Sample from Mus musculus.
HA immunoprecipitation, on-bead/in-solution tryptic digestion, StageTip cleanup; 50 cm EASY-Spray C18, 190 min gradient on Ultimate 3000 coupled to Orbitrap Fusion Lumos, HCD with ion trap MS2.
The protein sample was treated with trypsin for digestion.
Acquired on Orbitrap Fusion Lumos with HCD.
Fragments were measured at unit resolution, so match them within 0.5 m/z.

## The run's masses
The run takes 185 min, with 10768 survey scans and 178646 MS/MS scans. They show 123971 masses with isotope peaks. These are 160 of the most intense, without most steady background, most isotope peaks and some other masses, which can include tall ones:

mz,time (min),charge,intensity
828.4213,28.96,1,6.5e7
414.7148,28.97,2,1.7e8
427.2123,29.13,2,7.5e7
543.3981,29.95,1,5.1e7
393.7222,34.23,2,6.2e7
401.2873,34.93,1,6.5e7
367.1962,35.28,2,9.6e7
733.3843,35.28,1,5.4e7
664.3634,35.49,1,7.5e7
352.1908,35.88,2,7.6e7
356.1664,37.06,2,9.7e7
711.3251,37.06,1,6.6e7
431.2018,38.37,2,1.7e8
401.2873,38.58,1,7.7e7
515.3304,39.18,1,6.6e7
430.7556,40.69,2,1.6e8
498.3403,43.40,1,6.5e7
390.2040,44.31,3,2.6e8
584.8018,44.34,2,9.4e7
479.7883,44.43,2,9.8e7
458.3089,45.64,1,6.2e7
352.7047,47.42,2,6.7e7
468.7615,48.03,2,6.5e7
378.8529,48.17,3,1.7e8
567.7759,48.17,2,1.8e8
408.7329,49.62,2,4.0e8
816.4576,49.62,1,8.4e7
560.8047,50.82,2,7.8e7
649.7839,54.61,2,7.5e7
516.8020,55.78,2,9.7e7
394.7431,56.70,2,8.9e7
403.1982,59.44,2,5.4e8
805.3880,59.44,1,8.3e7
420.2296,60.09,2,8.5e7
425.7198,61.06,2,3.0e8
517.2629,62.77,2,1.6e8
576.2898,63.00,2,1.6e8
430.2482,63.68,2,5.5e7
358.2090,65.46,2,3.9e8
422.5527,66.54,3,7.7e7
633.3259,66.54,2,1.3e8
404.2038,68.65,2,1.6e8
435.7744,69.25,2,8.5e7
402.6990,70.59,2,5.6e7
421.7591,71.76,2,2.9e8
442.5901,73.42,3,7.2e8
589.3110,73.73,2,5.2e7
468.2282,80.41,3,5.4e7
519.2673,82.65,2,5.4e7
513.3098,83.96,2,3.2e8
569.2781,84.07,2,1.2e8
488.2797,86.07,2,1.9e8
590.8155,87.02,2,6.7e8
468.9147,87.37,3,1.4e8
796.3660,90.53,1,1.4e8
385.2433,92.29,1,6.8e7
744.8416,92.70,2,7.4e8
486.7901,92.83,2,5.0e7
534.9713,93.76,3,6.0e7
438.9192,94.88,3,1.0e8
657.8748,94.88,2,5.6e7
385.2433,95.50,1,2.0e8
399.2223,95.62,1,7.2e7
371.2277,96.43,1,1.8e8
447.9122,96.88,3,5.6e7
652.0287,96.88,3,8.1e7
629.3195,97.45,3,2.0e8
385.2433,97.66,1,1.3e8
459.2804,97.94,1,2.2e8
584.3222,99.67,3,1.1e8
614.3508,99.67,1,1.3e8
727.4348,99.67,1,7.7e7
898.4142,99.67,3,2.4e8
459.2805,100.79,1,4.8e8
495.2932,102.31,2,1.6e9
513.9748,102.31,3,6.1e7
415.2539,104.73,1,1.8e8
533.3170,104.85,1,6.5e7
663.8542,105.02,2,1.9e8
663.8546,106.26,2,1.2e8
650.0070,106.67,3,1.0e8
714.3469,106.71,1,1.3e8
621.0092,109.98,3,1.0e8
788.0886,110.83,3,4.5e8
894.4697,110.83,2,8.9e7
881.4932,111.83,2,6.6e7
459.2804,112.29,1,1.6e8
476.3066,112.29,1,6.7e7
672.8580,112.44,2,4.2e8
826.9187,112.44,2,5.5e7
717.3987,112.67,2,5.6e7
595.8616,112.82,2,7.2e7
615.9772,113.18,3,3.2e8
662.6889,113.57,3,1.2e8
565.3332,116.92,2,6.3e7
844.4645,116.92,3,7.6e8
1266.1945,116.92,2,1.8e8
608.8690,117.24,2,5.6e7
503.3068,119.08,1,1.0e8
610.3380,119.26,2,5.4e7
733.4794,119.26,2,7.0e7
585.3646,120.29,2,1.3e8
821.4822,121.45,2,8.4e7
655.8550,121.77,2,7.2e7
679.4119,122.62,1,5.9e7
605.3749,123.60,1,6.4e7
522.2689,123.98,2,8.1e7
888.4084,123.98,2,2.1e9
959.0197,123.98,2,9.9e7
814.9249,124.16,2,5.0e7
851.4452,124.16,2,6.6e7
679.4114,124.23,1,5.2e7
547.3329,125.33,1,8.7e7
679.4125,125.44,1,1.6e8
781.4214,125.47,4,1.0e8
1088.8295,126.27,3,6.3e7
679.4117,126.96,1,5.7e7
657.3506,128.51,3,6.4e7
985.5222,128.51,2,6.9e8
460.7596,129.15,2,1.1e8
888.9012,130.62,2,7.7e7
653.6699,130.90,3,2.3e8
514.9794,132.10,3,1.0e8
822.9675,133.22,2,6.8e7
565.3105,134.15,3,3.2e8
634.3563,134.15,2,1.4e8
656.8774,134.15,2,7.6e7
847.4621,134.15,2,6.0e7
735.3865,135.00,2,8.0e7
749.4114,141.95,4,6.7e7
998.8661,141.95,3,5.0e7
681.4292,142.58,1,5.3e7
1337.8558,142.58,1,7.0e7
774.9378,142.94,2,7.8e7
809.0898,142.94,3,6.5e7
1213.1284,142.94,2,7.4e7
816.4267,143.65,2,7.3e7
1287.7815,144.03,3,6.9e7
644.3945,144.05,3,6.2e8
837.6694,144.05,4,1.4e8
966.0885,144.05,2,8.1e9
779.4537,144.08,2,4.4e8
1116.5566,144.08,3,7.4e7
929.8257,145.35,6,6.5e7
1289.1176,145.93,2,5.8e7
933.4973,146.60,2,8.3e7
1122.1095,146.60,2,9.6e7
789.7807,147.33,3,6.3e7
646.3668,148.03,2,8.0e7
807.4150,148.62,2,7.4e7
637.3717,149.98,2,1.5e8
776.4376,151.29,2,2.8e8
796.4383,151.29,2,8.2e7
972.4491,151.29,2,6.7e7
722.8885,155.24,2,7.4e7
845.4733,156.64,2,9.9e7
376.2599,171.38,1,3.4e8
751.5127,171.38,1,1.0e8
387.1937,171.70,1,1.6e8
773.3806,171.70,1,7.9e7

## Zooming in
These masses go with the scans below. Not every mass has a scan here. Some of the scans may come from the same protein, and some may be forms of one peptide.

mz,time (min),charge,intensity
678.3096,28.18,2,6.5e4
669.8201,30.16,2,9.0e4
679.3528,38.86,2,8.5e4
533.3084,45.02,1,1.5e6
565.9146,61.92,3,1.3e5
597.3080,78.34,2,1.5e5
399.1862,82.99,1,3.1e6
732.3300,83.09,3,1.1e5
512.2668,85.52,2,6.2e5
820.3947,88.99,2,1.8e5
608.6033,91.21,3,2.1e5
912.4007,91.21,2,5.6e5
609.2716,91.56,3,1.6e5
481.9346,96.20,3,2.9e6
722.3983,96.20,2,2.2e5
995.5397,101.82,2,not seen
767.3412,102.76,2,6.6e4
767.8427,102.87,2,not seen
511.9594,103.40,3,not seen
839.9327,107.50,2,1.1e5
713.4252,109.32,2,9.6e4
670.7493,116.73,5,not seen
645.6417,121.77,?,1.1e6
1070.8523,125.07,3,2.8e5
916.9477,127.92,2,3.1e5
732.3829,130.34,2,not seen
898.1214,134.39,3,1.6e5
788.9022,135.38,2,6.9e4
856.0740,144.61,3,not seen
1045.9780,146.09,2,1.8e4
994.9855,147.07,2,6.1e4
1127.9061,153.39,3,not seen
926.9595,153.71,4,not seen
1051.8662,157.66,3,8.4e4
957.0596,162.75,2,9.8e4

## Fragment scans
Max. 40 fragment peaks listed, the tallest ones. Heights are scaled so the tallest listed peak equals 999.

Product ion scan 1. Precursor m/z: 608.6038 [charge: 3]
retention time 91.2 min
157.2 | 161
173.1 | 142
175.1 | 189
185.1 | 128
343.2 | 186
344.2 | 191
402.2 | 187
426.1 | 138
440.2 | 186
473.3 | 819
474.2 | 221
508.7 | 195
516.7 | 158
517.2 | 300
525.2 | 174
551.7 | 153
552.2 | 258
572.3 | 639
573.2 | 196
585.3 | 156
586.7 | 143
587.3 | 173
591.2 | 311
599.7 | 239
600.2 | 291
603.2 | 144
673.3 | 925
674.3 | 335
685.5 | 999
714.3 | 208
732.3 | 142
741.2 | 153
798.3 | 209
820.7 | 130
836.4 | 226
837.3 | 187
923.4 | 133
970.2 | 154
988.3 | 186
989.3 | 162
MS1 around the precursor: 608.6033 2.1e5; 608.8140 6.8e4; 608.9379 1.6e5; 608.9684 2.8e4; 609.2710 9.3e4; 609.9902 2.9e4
Fragment matches: 175.1 y1, 402.2 y3, 473.3 y4, 572.3 y5, 673.3 y6, 836.4 y7, 923.4 y8, 600.2 y10(2+), 426.1 b3, 525.2 b4, 741.2 b6, 988.3 b8, 157.2 y1-H2O, 970.2 b8-H2O, 474.2 y4 M+1, 573.2 y5 M+1, 674.3 y6 M+1
Peptide: YDM[+15.9949]VTDC[+57.0215]SYTVAQVR, 99%
From: Olfactomedin-like protein 3 (Olfml3, Q8BK62)

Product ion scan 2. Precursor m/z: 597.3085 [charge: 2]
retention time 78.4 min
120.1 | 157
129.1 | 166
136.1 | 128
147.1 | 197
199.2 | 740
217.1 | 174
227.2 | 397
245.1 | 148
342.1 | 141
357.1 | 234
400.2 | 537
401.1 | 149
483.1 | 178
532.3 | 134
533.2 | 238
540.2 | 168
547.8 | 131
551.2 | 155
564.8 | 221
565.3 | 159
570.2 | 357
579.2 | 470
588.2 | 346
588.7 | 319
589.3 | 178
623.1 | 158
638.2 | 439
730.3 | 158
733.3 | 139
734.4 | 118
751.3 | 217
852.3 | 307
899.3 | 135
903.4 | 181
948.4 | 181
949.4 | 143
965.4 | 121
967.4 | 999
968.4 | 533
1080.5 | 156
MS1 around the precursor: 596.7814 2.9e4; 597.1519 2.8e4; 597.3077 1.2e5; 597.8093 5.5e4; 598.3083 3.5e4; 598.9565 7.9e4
Fragment matches: 147.1 y1, 551.2 y4, 638.2 y5, 751.3 y6, 852.3 y7, 967.4 y8, 1080.5 y9, 227.2 b2, 342.1 b3, 129.1 y1-H2O, 533.2 y4-H2O, 733.3 y6-H2O, 199.2 a2, 588.2 prec-H2O(2+), 968.4 y8 M+1
Peptide: LLDTLSQM[+15.9949]EK, 99%
From: Two pore calcium channel protein 1 (Tpcn1, Q9EQJ0)

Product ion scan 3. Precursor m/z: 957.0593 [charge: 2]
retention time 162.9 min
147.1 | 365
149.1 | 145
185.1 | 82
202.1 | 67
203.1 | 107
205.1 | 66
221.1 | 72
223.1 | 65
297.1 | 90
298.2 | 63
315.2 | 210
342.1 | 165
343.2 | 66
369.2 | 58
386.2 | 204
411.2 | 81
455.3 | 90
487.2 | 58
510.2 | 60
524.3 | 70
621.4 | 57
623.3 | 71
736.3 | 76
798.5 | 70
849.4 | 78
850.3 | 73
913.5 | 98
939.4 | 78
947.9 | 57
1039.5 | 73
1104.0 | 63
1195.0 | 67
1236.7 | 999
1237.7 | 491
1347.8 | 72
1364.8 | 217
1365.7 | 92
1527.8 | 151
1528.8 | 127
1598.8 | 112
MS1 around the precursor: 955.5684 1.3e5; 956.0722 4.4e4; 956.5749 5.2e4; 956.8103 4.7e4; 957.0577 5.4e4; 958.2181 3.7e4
Fragment matches: 487.2 y4, 798.5 y7, 913.5 y8, 1236.7 y11, 1364.8 y12, 1527.8 y13, 1598.8 y14, 202.1 b2, 315.2 b3, 386.2 b4, 342.1 y3-NH3, 1347.8 y12-NH3, 185.1 b2-NH3, 297.1 b3-H2O, 369.2 b4-NH3, 947.9 prec-H2O(2+), 1237.7 y11 M+1, 1365.7 y12 M+1, 1528.8 y13 M+1
Peptide: NSLAYQPLLDLVVQLAR, 90%
From: Small subunit processome component 20 homolog (Utp20, Q5XG71)

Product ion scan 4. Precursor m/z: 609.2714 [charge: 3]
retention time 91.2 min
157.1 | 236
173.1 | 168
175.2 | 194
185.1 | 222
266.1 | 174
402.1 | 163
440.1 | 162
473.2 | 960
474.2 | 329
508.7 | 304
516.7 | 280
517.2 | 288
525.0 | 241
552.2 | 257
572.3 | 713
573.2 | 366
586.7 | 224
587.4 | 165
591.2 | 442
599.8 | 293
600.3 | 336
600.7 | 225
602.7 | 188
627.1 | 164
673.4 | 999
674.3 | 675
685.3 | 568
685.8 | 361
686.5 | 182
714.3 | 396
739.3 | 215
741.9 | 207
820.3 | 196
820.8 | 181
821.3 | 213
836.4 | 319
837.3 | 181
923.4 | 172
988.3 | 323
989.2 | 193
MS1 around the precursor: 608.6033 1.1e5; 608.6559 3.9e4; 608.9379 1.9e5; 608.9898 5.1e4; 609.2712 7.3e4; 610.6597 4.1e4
Fragment matches: 175.2 y1, 402.1 y3, 473.2 y4, 572.3 y5, 673.4 y6, 836.4 y7, 923.4 y8, 600.3 y10(2+), 525.0 b4, 988.3 b8, 627.1 b10(2+), 157.1 y1-H2O, 602.7 prec-H2O(3+), 474.2 y4 M+1, 837.3 y7 M+1, 989.2 b8 M+1
Peptide: YDM[+15.9949]VTDC[+57.0215]SYTVAQVR with an M+2 precursor, 99%
From: Olfactomedin-like protein 3 (Olfml3, Q8BK62)

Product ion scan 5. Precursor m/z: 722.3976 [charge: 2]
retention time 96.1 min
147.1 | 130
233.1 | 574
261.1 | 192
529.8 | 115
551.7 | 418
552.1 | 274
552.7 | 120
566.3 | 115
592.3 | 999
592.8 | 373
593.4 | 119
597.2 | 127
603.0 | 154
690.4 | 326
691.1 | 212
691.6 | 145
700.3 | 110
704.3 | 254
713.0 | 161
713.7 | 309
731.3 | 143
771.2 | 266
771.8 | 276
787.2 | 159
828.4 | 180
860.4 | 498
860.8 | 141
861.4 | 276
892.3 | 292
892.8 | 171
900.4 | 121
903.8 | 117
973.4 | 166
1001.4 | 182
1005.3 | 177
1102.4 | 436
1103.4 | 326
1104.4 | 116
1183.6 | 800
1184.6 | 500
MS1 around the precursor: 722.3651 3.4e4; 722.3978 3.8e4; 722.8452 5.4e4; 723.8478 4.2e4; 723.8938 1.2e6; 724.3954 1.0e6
Fragment matches: 731.3 y6, 860.4 y7, 973.4 y8, 1183.6 y10, 592.3 y10(2+), 261.1 b2, 566.3 b5-H2O, 233.1 a2, 713.7 prec-H2O(2+), 1184.6 y10 M+1
Peptide: M[+15.9949]LPLLEVAEKER, 90%
From: Olfactomedin-like protein 3 (Olfml3, Q8BK62)

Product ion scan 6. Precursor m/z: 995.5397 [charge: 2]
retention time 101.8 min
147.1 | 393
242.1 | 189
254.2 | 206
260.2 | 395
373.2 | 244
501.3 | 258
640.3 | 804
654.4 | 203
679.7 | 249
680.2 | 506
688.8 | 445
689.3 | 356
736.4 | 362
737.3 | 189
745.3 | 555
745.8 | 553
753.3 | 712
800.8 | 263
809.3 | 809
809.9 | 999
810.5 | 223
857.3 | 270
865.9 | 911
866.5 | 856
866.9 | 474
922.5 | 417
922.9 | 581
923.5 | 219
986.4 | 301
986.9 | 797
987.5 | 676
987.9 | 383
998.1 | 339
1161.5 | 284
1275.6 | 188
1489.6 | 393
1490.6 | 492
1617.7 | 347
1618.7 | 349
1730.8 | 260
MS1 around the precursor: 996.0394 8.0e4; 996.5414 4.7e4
Fragment matches: 147.1 y1, 260.2 y2, 373.2 y3, 501.3 y4, 254.2 b2, 1161.5 b13, 1275.6 b14, 688.8 b15(2+), 1489.6 b16, 745.3 b16(2+), 1617.7 b17, 809.3 b17(2+), 1730.8 b18, 865.9 b18(2+), 922.5 b19(2+), 242.1 y2-H2O, 800.8 b17-NH3(2+) or b17-H2O(2+), 857.3 b18-H2O(2+) or b18-NH3(2+), 986.9 prec-H2O(2+), 987.5 prec-NH3(2+), 1618.7 b17 M+1
Peptide: RPPGGPGGGGELENTLQLIK, 90%
From: Olfactomedin-like protein 3 (Olfml3, Q8BK62)

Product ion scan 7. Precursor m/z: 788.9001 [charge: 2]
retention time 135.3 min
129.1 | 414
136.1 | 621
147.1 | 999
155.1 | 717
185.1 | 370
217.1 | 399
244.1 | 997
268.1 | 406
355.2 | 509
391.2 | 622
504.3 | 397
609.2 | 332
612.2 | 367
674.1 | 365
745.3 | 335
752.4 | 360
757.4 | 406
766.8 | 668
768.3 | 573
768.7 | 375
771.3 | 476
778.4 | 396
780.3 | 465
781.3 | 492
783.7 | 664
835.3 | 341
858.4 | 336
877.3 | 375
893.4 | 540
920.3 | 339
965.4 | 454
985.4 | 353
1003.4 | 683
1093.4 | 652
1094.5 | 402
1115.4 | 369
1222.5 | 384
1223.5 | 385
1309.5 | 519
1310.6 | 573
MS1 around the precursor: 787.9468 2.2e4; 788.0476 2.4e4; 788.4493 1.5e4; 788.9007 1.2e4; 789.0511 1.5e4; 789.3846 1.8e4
Fragment matches: 147.1 y1, 244.1 y2, 391.2 y3, 504.3 y4, 893.4 y7, 1093.4 y9, 1222.5 y10, 1309.5 y11, 155.1 b2, 268.1 b3, 355.2 b4, 129.1 y1-H2O, 1094.5 y9 M+1
Peptide: GPLSEEALM[+15.9949]ELFPK, 99%
From: Small subunit processome component 20 homolog (Utp20, Q5XG71)

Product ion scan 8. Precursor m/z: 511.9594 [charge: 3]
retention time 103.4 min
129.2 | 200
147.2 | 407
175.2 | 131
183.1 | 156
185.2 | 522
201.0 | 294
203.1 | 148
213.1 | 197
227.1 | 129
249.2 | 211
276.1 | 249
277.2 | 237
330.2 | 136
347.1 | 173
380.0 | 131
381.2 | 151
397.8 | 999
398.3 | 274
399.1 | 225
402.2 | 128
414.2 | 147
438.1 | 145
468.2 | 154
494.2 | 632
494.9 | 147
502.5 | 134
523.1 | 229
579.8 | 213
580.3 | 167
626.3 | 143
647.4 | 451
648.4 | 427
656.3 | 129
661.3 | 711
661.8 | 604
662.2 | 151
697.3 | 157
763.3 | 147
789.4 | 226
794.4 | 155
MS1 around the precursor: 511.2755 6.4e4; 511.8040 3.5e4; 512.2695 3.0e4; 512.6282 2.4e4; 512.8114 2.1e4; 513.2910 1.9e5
Fragment matches: 175.2 y1, 402.2 y7(2+), 523.1 y9(2+), 579.8 y10(2+), 661.3 y11(2+), 213.1 b2, 185.2 a2
Peptide: VLYLLELESGNKR, 60%; else anything else, 40%
From: Small subunit processome component 20 homolog (Utp20, Q5XG71), if the peptide is right

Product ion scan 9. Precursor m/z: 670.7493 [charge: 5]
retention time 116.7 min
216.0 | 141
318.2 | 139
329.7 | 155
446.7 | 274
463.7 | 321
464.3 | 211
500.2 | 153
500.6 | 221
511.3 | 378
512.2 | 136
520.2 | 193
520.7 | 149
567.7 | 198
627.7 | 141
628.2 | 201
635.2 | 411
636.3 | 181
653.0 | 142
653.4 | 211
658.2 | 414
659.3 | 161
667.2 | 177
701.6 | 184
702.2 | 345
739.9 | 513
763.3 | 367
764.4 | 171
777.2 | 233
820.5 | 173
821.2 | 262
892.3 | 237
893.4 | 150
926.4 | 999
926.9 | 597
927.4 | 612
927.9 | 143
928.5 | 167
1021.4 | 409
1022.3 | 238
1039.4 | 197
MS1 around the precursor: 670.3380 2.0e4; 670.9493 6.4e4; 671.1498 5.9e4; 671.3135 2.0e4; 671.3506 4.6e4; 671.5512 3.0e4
Fragment matches: 635.2 y5, 318.2 y5(2+), 763.3 y7, 926.4 y8, 463.7 y8(2+), 627.7 y11(2+), 658.2 b5, 329.7 b5(2+), 821.2 b6, 892.3 b7, 446.7 b7(2+), 1021.4 b8, 511.3 b8(2+), 567.7 b9(2+), 926.9 b16(2+), 520.2 y4-H2O or y9(2+), 701.6 y19(3+) or y12(2+), 1039.4 y9 or b18-H2O(2+), 667.2 prec-H2O(5+), 636.3 y5 M+1, 659.3 b5 M+1, 764.4 y7 M+1, 893.4 b7 M+1, 1022.3 b8 M+1
Peptide: FERPQYAEILLAHPDAPM[+15.9949]SQIYGAPHLLR, 90%
From: Mortality factor 4-like protein 2 (Morf4l2, Q9R0Q4)

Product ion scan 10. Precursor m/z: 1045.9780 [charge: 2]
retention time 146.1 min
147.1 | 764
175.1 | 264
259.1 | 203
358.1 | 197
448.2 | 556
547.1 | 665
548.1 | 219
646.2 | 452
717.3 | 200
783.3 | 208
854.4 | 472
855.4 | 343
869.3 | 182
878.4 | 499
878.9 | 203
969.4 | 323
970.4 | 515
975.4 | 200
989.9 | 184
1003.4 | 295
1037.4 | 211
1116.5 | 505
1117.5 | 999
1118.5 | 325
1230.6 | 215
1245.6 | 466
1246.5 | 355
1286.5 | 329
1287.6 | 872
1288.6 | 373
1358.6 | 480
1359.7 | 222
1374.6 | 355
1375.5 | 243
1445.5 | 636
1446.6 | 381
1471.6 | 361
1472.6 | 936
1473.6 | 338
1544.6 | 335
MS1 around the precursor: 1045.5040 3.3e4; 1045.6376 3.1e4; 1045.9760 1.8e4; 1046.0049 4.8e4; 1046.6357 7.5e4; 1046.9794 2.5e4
Fragment matches: 175.1 y1, 1003.4 y8, 1116.5 y9, 1245.6 y10, 1374.6 y11, 1445.5 y12, 1544.6 y13, 448.2 b3, 547.1 b4, 646.2 b5, 717.3 b6, 975.4 b8, 548.1 b4 M+1, 1246.5 y10 M+1, 1375.5 y11 M+1, 1446.6 y12 M+1
Peptide: [+42.0106]-M[+15.9949]EEVVAEELDDEEQLVR, 99%
From: Deubiquitinase OTUD6B (Otud6b, Q8K2H2)

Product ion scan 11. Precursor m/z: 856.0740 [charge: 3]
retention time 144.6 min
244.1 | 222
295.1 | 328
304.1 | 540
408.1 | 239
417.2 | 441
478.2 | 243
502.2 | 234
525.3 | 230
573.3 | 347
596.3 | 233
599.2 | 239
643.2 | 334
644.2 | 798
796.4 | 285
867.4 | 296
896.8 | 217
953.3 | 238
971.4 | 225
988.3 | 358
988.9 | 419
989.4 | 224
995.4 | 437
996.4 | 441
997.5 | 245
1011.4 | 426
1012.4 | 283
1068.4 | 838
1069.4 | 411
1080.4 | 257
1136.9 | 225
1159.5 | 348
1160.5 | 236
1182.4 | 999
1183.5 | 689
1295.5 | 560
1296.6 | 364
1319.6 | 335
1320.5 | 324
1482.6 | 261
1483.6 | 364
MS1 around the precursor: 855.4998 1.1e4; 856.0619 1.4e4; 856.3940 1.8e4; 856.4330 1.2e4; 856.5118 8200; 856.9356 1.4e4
Fragment matches: 525.3 y4, 596.3 y5, 796.4 y7, 867.4 y8, 996.4 y9, 1159.5 y10, 1319.6 y11, 1482.6 y12, 599.2 y15(3+), 1080.4 y18(2+), 1136.9 y19(2+), 295.1 b2, 408.1 b3, 971.4 b8, 953.3 b8-H2O, 997.5 y9 M+1, 1160.5 y10 M+1, 1320.5 y11 M+1
Peptide: M[+15.9949]M[+15.9949]LFDTSILYC[+57.0215]YEASLAHQIK, 99%
From: Exosome complex component RRP4 (Exosc2, Q8VBV3)

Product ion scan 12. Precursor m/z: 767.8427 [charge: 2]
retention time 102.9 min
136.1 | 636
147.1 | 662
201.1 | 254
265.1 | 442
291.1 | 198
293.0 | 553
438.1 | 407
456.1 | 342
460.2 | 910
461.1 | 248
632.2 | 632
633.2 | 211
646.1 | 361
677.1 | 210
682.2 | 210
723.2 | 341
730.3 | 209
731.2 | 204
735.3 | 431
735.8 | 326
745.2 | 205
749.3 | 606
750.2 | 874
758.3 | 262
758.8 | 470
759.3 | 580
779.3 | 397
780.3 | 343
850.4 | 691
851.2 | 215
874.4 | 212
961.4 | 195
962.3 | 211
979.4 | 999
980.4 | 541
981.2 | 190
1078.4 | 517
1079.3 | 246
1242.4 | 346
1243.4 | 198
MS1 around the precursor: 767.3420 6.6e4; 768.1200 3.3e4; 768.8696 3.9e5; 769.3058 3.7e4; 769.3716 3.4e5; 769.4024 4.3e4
Fragment matches: 147.1 y1, 460.2 y4, 632.2 y6, 779.3 y7, 850.4 y8, 979.4 y9, 1078.4 y10, 293.0 b2, 456.1 b3, 961.4 y9-H2O, 962.3 y9-NH3, 438.1 b3-H2O, 265.1 a2, 874.4 a7, 758.3 prec-H2O(2+), 759.3 prec-NH3(2+), 136.1 Imm-Y, 461.1 y4 M+1, 633.2 y6 M+1, 851.2 y8 M+1, 980.4 y9 M+1, 1079.3 y10 M+1
Peptide: EYYVEAFGDPSEK with an M+1 precursor, 99%
From: Histone-lysine N-methyltransferase, H3 lysine-36 specific (Nsd1, E9QAE4)

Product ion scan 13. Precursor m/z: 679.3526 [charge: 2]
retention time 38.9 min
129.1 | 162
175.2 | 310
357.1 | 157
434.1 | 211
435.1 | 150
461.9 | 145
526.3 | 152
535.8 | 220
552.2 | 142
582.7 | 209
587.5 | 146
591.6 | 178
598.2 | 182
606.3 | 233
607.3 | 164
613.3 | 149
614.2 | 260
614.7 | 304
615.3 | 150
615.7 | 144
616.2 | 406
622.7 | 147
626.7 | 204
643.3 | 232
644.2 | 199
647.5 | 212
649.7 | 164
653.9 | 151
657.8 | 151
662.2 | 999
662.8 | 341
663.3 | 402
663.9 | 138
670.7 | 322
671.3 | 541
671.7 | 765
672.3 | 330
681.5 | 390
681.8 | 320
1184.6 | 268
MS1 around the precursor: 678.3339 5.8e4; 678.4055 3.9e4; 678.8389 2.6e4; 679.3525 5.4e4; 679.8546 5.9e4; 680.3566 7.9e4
Fragment matches: no assignments
Peptide: unassigned

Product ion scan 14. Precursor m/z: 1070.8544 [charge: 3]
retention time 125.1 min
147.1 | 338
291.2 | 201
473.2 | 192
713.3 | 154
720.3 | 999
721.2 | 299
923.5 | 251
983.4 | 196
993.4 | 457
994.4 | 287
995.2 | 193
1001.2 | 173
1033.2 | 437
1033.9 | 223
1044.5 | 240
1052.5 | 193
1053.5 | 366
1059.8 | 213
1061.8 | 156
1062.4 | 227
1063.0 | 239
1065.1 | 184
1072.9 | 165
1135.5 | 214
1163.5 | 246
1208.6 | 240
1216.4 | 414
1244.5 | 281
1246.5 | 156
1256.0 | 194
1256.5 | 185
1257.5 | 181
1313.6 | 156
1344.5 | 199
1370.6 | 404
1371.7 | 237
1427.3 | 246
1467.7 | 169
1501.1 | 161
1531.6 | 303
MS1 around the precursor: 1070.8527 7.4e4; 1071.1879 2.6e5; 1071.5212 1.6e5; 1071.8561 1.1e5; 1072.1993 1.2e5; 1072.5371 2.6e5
Fragment matches: 147.1 y1, 720.3 y7, 993.4 y10, 1163.5 y12, 1256.0 y24(2+), 1370.6 y26(2+), 1033.2 y29(3+), 1053.5 b19(2+), 1246.5 b23(2+), 983.4 y19(2+) or b9-H2O, 1044.5 b19-NH3(2+) or b19-H2O(2+), 1065.1 prec-H2O(3+), 721.2 y7 M+1, 994.4 y10 M+1
Peptide: NPM[+15.9949]LDLTSLEDKPLDEGYGISSVPSTSNSK, 90%
From: a variant or close relative of General transcription factor IIH subunit 1 (Gtf2h1, Q9DBA9)

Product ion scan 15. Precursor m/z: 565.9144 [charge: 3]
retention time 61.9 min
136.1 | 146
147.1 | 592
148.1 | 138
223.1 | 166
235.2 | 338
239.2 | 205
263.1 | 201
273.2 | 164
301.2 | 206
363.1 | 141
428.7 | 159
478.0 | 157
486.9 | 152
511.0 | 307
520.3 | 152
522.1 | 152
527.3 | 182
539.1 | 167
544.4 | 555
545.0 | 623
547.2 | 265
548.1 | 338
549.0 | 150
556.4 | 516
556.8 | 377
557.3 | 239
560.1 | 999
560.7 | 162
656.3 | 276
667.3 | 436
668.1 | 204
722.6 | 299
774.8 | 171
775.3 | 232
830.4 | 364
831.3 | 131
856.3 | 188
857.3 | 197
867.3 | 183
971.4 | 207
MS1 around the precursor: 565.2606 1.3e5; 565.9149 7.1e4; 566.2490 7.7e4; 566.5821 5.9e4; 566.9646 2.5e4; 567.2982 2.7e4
Fragment matches: 147.1 y1, 527.3 y4, 656.3 y5, 856.3 y7, 428.7 y7(2+), 971.4 y8, 667.3 y11(2+), 774.8 y13(2+), 235.2 b2, 363.1 b3
Peptide: M[+15.9949]SQSQFDSLEDHQK, 99%
From: DnaJ homolog subfamily C member 25 (Dnajc25, A2ALW5)

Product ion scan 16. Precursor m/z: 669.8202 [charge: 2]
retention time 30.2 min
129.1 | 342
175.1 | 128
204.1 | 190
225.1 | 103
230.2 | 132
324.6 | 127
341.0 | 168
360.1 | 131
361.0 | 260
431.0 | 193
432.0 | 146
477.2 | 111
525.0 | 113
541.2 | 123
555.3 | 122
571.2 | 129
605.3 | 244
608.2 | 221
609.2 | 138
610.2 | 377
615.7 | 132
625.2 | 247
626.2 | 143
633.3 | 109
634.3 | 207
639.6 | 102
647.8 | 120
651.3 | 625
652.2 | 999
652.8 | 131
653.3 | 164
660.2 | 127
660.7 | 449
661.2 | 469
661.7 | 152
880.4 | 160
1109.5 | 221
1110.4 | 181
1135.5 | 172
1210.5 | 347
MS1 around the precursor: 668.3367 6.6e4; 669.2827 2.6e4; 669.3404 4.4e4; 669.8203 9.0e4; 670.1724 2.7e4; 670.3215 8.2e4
Fragment matches: 204.1 y2, 477.2 y5, 608.2 y6, 880.4 y9, 1109.5 y11, 555.3 y11(2+), 1210.5 y12, 230.2 b2, 1135.5 b11, 129.1 y1-H2O, 661.2 prec-H2O(2+), 1110.4 y11 M+1
Peptide: KTTQSGQMSGEGK, 99%
From: Cleavage and polyadenylation specificity factor subunit 6 (Cpsf6, Q6NVF9)

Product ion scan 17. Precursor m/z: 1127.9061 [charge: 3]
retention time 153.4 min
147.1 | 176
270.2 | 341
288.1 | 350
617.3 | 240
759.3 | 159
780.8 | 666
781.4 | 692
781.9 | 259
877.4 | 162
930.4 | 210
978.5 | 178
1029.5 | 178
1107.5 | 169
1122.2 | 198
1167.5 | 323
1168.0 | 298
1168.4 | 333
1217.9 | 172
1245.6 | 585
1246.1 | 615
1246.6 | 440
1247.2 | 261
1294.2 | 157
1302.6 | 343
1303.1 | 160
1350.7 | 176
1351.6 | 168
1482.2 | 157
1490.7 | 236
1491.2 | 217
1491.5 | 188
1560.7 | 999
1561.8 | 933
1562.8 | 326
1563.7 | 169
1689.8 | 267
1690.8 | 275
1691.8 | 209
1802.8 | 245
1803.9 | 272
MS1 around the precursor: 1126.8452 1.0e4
Fragment matches: 759.3 y6, 930.4 y24-H2O(3+), 978.5 y26-H2O(3+), 1303.1 b24-H2O(2+), 780.8 b15-H2O(2+) or b15-NH3(2+), 1122.2 prec-H2O(3+)
Peptide: C[+57.0215]PSSSGKPNHADILLINLQYVSEVEIINDR, 60%; else anything else, 40%
From: Protein LSM12 (Lsm12, Q9D0R8), if the peptide is right

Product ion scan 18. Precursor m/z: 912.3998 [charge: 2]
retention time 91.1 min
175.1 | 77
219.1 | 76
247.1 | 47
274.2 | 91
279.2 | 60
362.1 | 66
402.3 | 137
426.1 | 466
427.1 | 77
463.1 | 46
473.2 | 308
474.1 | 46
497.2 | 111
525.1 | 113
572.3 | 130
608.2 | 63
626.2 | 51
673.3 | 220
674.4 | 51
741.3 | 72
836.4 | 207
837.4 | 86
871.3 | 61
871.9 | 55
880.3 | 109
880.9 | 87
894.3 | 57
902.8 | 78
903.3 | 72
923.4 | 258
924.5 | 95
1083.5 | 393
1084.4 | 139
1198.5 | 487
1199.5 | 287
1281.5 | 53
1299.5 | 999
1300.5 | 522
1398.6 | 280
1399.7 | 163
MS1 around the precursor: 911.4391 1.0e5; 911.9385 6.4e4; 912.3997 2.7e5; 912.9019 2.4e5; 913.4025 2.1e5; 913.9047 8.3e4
Same neutral mass as scan 1, at another charge and at about the same time. Shared peaks include scan 1's b6, y1, y3, y4, y5, y6, y7 and y8.
Fragment matches: 175.1 y1, 274.2 y2, 402.3 y3, 473.2 y4, 572.3 y5, 673.3 y6, 836.4 y7, 923.4 y8, 1083.5 y9, 1198.5 y10, 1299.5 y11, 1398.6 y12, 279.2 b2, 426.1 b3, 525.1 b4, 626.2 b5, 741.3 b6, 1281.5 y11-H2O, 608.2 b5-H2O, 497.2 a4, 903.3 prec-H2O(2+), 427.1 b3 M+1, 474.1 y4 M+1, 674.4 y6 M+1, 837.4 y7 M+1, 924.5 y8 M+1, 1084.4 y9 M+1, 1199.5 y10 M+1, 1300.5 y11 M+1, 1399.7 y12 M+1
Peptide: YDM[+15.9949]VTDC[+57.0215]SYTVAQVR, 99%
From: Olfactomedin-like protein 3 (Olfml3, Q8BK62)

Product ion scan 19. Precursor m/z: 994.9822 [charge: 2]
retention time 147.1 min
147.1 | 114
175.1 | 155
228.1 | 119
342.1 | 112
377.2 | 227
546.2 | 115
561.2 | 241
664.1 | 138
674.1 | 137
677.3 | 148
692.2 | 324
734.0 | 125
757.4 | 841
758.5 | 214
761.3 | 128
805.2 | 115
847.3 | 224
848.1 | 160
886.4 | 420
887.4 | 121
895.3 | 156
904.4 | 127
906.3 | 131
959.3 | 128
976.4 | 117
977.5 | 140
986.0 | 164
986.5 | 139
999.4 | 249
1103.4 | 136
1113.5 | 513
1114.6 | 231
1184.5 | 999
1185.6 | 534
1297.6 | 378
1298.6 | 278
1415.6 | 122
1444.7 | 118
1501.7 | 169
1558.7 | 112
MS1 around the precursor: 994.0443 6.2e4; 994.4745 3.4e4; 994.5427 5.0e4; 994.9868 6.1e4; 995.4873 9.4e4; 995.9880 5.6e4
Fragment matches: 175.1 y1, 377.2 y3, 561.2 y5, 757.4 y7, 886.4 y8, 999.4 y9, 1113.5 y10, 1184.5 y11, 1297.6 y12, 1444.7 y13, 1501.7 y14, 1558.7 y15, 692.2 b7, 805.2 b8, 1103.4 b11, 342.1 b3-H2O, 674.1 b7-H2O, 664.1 a7, 986.0 prec-H2O(2+), 758.5 y7 M+1, 887.4 y8 M+1, 1114.6 y10 M+1, 1185.6 y11 M+1, 1298.6 y12 M+1
Peptide: DEDAGGFIANLEPVALSDR, 99%
From: Exosome complex component RRP4 (Exosc2, Q8VBV3)

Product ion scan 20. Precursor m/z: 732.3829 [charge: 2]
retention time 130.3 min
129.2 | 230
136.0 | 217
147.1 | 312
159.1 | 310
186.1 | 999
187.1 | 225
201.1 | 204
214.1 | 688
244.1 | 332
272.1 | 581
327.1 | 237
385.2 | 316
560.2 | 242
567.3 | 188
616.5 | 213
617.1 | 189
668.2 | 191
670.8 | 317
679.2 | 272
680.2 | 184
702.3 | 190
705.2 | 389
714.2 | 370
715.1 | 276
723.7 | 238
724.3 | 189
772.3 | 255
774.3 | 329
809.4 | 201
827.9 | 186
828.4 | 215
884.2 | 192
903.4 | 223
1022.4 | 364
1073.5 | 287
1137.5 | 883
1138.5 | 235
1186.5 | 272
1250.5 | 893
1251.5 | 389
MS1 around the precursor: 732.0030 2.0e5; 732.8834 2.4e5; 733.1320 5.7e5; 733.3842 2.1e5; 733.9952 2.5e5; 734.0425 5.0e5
Fragment matches: 272.1 y2, 385.2 y3, 774.3 y6, 1022.4 y8, 1137.5 y9, 1250.5 y10, 214.1 b2, 327.1 b3, 903.4 y7-H2O, 560.2 y9-H2O(2+), 186.1 a2, 1138.5 y9 M+1, 1251.5 y10 M+1
Peptide: NVLDTM[+15.9949]FELLPR, 99%
From: Two pore calcium channel protein 1 (Tpcn1, Q9EQJ0)

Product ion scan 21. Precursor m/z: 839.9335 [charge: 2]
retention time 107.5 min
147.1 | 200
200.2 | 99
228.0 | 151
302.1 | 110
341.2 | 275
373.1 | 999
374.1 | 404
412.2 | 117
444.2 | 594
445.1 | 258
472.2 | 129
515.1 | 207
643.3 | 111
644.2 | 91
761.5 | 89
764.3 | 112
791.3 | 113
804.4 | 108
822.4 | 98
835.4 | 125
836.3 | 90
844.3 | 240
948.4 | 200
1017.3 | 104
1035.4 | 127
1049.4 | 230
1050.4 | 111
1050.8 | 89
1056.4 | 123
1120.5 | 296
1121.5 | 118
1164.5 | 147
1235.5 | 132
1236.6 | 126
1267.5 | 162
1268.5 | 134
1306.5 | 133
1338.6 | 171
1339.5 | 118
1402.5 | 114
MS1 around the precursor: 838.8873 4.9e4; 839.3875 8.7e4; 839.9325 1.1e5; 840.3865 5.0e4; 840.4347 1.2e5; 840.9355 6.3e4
Fragment matches: 444.2 y4, 643.3 y6, 948.4 y9, 1049.4 y10, 1120.5 y11, 1267.5 y12, 1338.6 y13, 228.0 b2, 341.2 b3, 412.2 b4, 1235.5 b12, 200.2 a2, 1050.4 y10 M+1, 1121.5 y11 M+1, 1236.6 b12 M+1, 1268.5 y12 M+1, 1339.5 y13 M+1
Peptide: NLLAFATASM[+15.9949]AQPATR, 99%
From: Ribonuclease P protein subunit p25 (Rpp25, Q91WE3)

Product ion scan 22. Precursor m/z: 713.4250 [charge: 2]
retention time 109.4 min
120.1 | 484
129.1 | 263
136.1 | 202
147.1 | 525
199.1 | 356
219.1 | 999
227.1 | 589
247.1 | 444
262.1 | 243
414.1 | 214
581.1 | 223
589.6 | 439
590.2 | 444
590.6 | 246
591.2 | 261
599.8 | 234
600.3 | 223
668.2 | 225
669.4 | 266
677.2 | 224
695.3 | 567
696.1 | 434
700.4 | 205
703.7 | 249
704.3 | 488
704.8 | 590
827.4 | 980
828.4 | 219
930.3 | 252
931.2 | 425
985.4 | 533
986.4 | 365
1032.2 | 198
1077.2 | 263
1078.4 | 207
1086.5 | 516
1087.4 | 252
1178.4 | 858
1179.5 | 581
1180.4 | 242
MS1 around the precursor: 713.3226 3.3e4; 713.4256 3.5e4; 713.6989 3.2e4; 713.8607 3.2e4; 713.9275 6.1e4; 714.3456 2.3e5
Fragment matches: 827.4 y7, 414.1 y7(2+), 985.4 y9, 1086.5 y10, 227.1 b2, 199.1 a2, 600.3 y11(2+) or y5-NH3, 704.8 prec-H2O(2+), 828.4 y7 M+1, 986.4 y9 M+1, 1087.4 y10 M+1
Peptide: LLLTGTPIQNSLR, 90%
From: Chromodomain-helicase-DNA-binding protein 1-like (Chd1l, Q9CXF7)

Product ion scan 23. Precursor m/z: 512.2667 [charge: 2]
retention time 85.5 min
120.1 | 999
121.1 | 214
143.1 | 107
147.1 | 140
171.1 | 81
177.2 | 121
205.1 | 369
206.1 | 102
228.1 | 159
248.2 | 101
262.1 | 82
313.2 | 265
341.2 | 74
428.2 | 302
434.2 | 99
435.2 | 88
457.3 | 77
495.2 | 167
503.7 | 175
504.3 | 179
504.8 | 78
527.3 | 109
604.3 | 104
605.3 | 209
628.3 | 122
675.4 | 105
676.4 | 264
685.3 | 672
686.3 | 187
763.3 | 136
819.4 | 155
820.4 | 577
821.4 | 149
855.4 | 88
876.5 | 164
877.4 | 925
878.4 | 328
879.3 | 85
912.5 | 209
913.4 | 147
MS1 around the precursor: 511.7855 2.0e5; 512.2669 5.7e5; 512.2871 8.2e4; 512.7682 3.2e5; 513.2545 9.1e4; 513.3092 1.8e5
Fragment matches: 147.1 y1, 248.2 y2, 434.2 y3, 604.3 y5, 675.4 y6, 819.4 y8, 876.5 y9, 205.1 b2, 262.1 b3, 877.4 b9, 177.2 a2, 878.4 b9 M+1
Peptide: FGGSAGLWTK, 99%
From: Olfactomedin-like protein 3 (Olfml3, Q8BK62)

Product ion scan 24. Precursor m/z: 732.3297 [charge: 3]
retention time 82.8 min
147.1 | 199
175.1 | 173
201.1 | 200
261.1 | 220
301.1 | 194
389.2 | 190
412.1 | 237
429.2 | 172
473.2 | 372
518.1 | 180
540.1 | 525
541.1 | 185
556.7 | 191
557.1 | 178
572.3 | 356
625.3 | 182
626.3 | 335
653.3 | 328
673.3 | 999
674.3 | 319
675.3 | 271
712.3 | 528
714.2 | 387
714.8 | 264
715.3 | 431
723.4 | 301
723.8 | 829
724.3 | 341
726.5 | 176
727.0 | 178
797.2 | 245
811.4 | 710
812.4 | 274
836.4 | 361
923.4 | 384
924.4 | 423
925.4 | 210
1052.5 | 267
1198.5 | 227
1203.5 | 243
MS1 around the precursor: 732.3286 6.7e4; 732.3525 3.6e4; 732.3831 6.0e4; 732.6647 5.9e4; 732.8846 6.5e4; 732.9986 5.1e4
Relative to scan 1, the neutral mass is about 371.18 Da heavier. Recurring here: scan 1's y1, y4, y5, y6, y7 and y8. Shifted by that mass: scan 1's b3 to 797.2 (b6 here).
Fragment matches: 175.1 y1, 473.2 y4, 572.3 y5, 673.3 y6, 836.4 y7, 923.4 y8, 1198.5 y10, 797.2 b6, 556.7 b9(2+), 518.1 b4-NH3, 726.5 prec-H2O(3+), 674.3 y6 M+1
Peptide: NEKYDM[+15.9949]VTDC[+57.0215]SYTVAQVR, 99%
From: Olfactomedin-like protein 3 (Olfml3, Q8BK62)

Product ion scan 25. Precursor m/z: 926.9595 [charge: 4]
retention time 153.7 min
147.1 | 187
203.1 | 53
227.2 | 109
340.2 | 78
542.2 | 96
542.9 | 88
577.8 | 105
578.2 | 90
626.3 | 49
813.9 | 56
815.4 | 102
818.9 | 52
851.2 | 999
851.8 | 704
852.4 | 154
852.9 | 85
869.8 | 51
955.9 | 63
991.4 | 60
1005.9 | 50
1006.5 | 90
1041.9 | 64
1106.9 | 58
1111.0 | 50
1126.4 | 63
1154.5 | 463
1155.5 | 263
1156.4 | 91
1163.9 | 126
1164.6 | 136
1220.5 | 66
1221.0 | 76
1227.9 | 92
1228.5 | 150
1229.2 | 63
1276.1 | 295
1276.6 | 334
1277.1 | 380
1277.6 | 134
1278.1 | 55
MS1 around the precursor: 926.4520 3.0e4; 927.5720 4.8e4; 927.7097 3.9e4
Fragment matches: 203.1 y3(2+), 869.8 y15(2+), 1227.9 y22(2+), 1276.6 y23(2+), 851.2 y23(3+), 815.4 b7, 542.2 b11(2+), 1154.5 b12, 577.8 b12(2+), 1155.5 b12 M+1
Peptide: YRPEPGDGPGGAPPSAEAFLLVATAYETLKDEETR, 90%
From: DnaJ homolog subfamily C member 25 (Dnajc25, A2ALW5)

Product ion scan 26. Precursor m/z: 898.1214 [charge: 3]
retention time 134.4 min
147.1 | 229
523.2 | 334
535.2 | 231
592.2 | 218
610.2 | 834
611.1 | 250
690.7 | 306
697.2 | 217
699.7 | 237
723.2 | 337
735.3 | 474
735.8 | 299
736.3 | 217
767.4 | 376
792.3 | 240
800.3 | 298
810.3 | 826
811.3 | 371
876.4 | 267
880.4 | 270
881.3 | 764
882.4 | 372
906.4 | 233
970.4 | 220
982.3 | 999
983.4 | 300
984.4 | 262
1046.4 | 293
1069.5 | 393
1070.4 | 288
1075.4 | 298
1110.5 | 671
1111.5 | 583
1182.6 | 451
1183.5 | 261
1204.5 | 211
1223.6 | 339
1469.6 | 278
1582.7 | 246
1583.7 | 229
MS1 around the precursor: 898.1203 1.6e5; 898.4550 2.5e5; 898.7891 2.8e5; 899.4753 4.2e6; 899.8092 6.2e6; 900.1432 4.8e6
Fragment matches: 523.2 y4, 610.2 y5, 723.2 y6, 810.3 y7, 881.3 y8, 982.3 y9, 1110.5 y10, 1223.6 y11, 1069.5 b10, 535.2 b10(2+), 1182.6 b11, 699.7 b13(2+), 1469.6 b14, 735.8 b14(2+), 1582.7 b15, 906.4 b17(2+), 690.7 b13-H2O(2+), 592.2 y5-H2O or b11(2+), 792.3 y7-H2O or b15(2+), 970.4 b9 or y18(2+), 611.1 y5 M+1, 811.3 y7 M+1, 882.4 y8 M+1, 983.4 y9 M+1, 1070.4 b10 M+1, 1111.5 y10 M+1, 1183.5 b11 M+1, 1583.7 b15 M+1
Peptide: ITRPADVC[+57.0215]GVLSEALQTASLSTSC[+57.0215]R, 99%
From: Small subunit processome component 20 homolog (Utp20, Q5XG71)

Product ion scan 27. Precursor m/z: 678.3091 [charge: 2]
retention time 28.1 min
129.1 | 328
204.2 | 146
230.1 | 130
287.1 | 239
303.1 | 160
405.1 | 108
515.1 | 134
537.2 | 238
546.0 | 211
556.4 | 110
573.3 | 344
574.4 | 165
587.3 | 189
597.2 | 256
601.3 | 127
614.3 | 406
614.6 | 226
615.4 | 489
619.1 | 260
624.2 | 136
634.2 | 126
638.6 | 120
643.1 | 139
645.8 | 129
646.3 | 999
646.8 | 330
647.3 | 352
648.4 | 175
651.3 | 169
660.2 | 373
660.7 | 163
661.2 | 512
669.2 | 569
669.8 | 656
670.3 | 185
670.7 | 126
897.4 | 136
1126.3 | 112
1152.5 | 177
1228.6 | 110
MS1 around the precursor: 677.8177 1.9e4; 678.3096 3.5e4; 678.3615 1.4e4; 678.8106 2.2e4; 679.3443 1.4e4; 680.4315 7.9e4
Relative to scan 16, this peptide measures about 16.98 Da heavier. Shared peaks include that scan's b2 and y2. Moved by the same mass: that scan's b11 to 1152.5, y9 to 897.4, y11 to 1126.3.
Fragment matches: 204.2 y2, 624.2 y6, 897.4 y9, 1126.3 y11, 614.3 y12(2+), 230.1 b2, 1152.5 b11, 129.1 y1-H2O, 303.1 a3, 669.2 prec-H2O(2+)
Peptide: KTTQSGQ[+0.9840]M[+15.9949]SGEGK, 80%; else KTTQ[+0.9840]SGQM[+15.9949]SGEGK, 10%
The site of the modification is ambiguous.
From: Cleavage and polyadenylation specificity factor subunit 6 (Cpsf6, Q6NVF9)

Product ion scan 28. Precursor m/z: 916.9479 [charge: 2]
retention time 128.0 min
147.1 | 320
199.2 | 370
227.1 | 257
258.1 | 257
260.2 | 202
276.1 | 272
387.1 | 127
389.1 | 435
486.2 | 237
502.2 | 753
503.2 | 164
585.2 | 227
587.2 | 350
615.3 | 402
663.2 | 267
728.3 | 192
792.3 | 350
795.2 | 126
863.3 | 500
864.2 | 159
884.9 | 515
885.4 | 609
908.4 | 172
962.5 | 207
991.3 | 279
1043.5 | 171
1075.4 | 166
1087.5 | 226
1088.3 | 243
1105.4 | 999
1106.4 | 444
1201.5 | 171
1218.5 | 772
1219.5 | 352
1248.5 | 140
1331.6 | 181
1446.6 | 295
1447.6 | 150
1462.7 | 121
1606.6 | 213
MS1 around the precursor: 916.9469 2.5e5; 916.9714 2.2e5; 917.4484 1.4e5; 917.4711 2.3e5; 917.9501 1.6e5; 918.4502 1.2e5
Fragment matches: 147.1 y1, 276.1 y2, 389.1 y3, 503.2 y4, 663.2 y5, 792.3 y6, 863.3 y7, 991.3 y8, 1105.4 y9, 1218.5 y10, 1331.6 y11, 1446.6 y12, 1606.6 y13, 227.1 b2, 387.1 b3, 502.2 b4, 615.3 b5, 728.3 b6, 258.1 y2-H2O, 486.2 y4-NH3, 1087.5 y9-H2O, 1088.3 y9-NH3, 1201.5 y10-NH3, 199.2 a2, 587.2 a5, 864.2 y7 M+1, 1106.4 y9 M+1, 1219.5 y10 M+1, 1447.6 y12 M+1
Peptide: LLC[+57.0215]DILNQAEC[+57.0215]NIEK, 99%
From: NACHT, LRR and PYD domains-containing protein 4F (Nlrp4f, Q66X05)

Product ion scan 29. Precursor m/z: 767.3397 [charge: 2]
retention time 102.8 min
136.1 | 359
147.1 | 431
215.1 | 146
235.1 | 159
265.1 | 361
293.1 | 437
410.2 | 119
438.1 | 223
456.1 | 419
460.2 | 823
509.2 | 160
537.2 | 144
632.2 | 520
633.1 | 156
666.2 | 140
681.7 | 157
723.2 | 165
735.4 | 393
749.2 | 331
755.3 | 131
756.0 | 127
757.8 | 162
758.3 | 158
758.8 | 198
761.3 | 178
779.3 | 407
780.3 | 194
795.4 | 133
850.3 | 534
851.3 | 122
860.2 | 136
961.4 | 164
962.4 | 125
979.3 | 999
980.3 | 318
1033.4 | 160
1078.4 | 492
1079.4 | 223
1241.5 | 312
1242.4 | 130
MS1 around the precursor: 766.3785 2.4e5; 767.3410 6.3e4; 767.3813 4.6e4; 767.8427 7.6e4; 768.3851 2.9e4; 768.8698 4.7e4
Fragment matches: 147.1 y1, 460.2 y4, 632.2 y6, 779.3 y7, 850.3 y8, 979.3 y9, 1078.4 y10, 1241.5 y11, 293.1 b2, 456.1 b3, 755.3 b6, 761.3 y7-H2O, 961.4 y9-H2O, 438.1 b3-H2O, 537.2 b4-H2O, 666.2 b5-H2O, 265.1 a2, 758.3 prec-H2O(2+), 136.1 Imm-Y, 633.1 y6 M+1, 780.3 y7 M+1, 851.3 y8 M+1, 980.3 y9 M+1, 1079.4 y10 M+1, 1242.4 y11 M+1
Peptide: EYYVEAFGDPSEK, 99%
From: Histone-lysine N-methyltransferase, H3 lysine-36 specific (Nsd1, E9QAE4)

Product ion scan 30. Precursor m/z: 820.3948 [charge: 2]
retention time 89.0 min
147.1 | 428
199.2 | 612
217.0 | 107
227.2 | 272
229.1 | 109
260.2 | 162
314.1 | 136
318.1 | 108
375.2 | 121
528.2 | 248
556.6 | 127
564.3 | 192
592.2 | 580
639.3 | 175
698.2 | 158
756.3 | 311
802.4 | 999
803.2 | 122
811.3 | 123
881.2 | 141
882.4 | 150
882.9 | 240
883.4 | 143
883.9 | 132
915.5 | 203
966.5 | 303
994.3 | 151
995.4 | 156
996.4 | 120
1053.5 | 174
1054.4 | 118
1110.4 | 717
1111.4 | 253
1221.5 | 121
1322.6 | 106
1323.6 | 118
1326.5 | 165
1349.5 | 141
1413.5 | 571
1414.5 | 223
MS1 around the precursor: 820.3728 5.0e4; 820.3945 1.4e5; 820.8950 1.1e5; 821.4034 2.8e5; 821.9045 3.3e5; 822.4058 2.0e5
Fragment matches: 147.1 y1, 260.2 y2, 375.2 y3, 966.5 y8, 1053.5 y9, 1110.4 y10, 1326.5 y12, 1413.5 y13, 227.2 b2, 314.1 b3, 1221.5 y11-H2O, 199.2 a2, 811.3 prec-H2O(2+), 1054.4 y9 M+1, 1111.4 y10 M+1, 1414.5 y13 M+1
Peptide: LLSSEGSSM[+15.9949]EDIDLK, 99%
From: Chromodomain-helicase-DNA-binding protein 1-like (Chd1l, Q9CXF7)

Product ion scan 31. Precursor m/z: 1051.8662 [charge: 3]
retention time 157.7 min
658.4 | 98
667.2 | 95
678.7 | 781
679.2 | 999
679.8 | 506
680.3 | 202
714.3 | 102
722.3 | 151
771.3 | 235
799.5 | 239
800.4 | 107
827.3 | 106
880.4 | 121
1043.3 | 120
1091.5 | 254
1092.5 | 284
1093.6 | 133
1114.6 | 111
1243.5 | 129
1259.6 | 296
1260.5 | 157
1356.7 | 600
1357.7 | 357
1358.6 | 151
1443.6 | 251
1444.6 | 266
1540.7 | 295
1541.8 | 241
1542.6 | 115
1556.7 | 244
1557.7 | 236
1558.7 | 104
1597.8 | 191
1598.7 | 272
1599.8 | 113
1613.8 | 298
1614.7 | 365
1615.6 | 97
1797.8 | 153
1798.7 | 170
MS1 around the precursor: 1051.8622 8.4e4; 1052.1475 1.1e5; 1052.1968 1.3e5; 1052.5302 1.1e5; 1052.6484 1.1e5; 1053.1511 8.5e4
Fragment matches: 667.2 y5, 1091.5 y9, 1259.6 y11, 1356.7 y12, 679.2 y12(2+), 1540.7 y14, 771.3 y14(2+), 1597.8 y15, 799.5 y15(2+), 714.3 b6, 827.3 b7, 1114.6 b10, 1243.5 b11, 1556.7 b14, 1613.8 b15, 1797.8 b17, 722.3 b13(2+) or y13(2+), 1443.6 y13 or b13, 1260.5 y11 M+1, 1357.7 y12 M+1, 1541.8 y14 M+1, 1557.7 b14 M+1, 1614.7 b15 M+1, 1798.7 b17 M+1
Peptide: GRLEEELSSLEAELGPSPPAPDVLEFTDR, 90%
From: Vacuolar protein sorting-associated protein 51 homolog (Vps51, Q3UVL4)

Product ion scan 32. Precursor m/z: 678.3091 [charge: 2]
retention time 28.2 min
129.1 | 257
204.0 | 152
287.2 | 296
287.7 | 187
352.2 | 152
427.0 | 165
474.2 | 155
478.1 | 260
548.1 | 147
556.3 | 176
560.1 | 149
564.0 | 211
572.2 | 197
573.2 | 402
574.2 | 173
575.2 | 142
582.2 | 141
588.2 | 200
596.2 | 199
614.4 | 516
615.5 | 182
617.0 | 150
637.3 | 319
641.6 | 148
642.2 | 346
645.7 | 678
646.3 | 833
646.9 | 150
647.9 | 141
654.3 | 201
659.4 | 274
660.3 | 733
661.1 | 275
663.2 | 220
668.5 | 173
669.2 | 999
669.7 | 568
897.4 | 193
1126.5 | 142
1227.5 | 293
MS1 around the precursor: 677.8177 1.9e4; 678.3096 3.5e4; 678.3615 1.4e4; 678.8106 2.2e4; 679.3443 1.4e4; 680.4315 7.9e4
Fragment matches: no assignments
Peptide: unknown

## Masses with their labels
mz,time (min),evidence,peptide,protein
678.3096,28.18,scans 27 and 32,KTTQSGQ[+0.9840]M[+15.9949]SGEGK (site uncertain),Cpsf6
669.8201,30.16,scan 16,KTTQSGQMSGEGK,Cpsf6
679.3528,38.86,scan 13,unknown,-
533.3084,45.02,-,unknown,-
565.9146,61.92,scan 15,M[+15.9949]SQSQFDSLEDHQK,Dnajc25
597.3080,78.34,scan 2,LLDTLSQM[+15.9949]EK,Tpcn1
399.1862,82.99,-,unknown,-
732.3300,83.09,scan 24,NEKYDM[+15.9949]VTDC[+57.0215]SYTVAQVR,Olfml3
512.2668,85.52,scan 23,FGGSAGLWTK,Olfml3
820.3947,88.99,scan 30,LLSSEGSSM[+15.9949]EDIDLK,Chd1l
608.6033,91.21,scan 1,YDM[+15.9949]VTDC[+57.0215]SYTVAQVR,Olfml3
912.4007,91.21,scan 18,YDM[+15.9949]VTDC[+57.0215]SYTVAQVR,Olfml3
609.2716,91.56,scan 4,YDM[+15.9949]VTDC[+57.0215]SYTVAQVR with an M+2 precursor,Olfml3
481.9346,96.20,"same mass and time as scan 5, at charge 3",M[+15.9949]LPLLEVAEKER,Olfml3
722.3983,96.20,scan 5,M[+15.9949]LPLLEVAEKER,Olfml3
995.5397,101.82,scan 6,RPPGGPGGGGELENTLQLIK,Olfml3
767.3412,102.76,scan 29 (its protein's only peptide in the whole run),EYYVEAFGDPSEK,Nsd1 (rests on one peptide)
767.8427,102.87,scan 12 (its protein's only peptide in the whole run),EYYVEAFGDPSEK with an M+1 precursor,Nsd1 (rests on one peptide)
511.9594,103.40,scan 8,VLYLLELESGNKR (uncertain),"Utp20, if the peptide is right"
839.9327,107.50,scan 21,NLLAFATASM[+15.9949]AQPATR,Rpp25
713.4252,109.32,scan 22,LLLTGTPIQNSLR,Chd1l
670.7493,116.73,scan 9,FERPQYAEILLAHPDAPM[+15.9949]SQIYGAPHLLR,Morf4l2
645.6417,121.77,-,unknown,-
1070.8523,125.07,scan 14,NPM[+15.9949]LDLTSLEDKPLDEGYGISSVPSTSNSK,a variant or close relative of Gtf2h1
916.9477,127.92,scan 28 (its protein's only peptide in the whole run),LLC[+57.0215]DILNQAEC[+57.0215]NIEK,Nlrp4f (rests on one peptide)
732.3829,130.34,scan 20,NVLDTM[+15.9949]FELLPR,Tpcn1
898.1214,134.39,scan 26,ITRPADVC[+57.0215]GVLSEALQTASLSTSC[+57.0215]R,Utp20
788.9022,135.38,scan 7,GPLSEEALM[+15.9949]ELFPK,Utp20
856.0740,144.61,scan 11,M[+15.9949]M[+15.9949]LFDTSILYC[+57.0215]YEASLAHQIK,Exosc2
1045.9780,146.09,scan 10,[+42.0106]-M[+15.9949]EEVVAEELDDEEQLVR,Otud6b
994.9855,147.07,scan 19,DEDAGGFIANLEPVALSDR,Exosc2
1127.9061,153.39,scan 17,C[+57.0215]PSSSGKPNHADILLINLQYVSEVEIINDR (uncertain),"Lsm12, if the peptide is right"
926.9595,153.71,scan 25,YRPEPGDGPGGAPPSAEAFLLVATAYETLKDEETR,Dnajc25
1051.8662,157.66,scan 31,GRLEEELSSLEAELGPSPPAPDVLEFTDR,Vps51
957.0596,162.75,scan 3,NSLAYQPLLDLVVQLAR,Utp20

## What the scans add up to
- Scans 1, 4, 5, 6, 18, 23 and 24: 5 peptides of Olfactomedin-like protein 3 (Olfml3, Q8BK62). These scans cover residues 62-73, 126-143, 151-160 and 224-243 of its 406 residues.
- Scans 2 and 20: 2 peptides of Two pore calcium channel protein 1 (Tpcn1, Q9EQJ0). These scans cover residues 556-567 and 741-750 of its 817 residues.
- Scans 3, 7 and 26: 3 peptides of Small subunit processome component 20 homolog (Utp20, Q5XG71). These scans cover residues 100-116, 338-362 and 620-633 of its 2788 residues. Scan 8 may belong here too.
- Scans 11 and 19: 2 peptides of Exosome complex component RRP4 (Exosc2, Q8VBV3). These scans cover residues 213-231 and 249-269 of its 293 residues.
- Scans 15 and 25: 2 peptides of DnaJ homolog subfamily C member 25 (Dnajc25, A2ALW5). These scans cover residues 80-114 and 289-302 of its 357 residues.
- Scans 22 and 30: 2 peptides of Chromodomain-helicase-DNA-binding protein 1-like (Chd1l, Q9CXF7). These scans cover residues 193-205 and 519-533 of its 900 residues.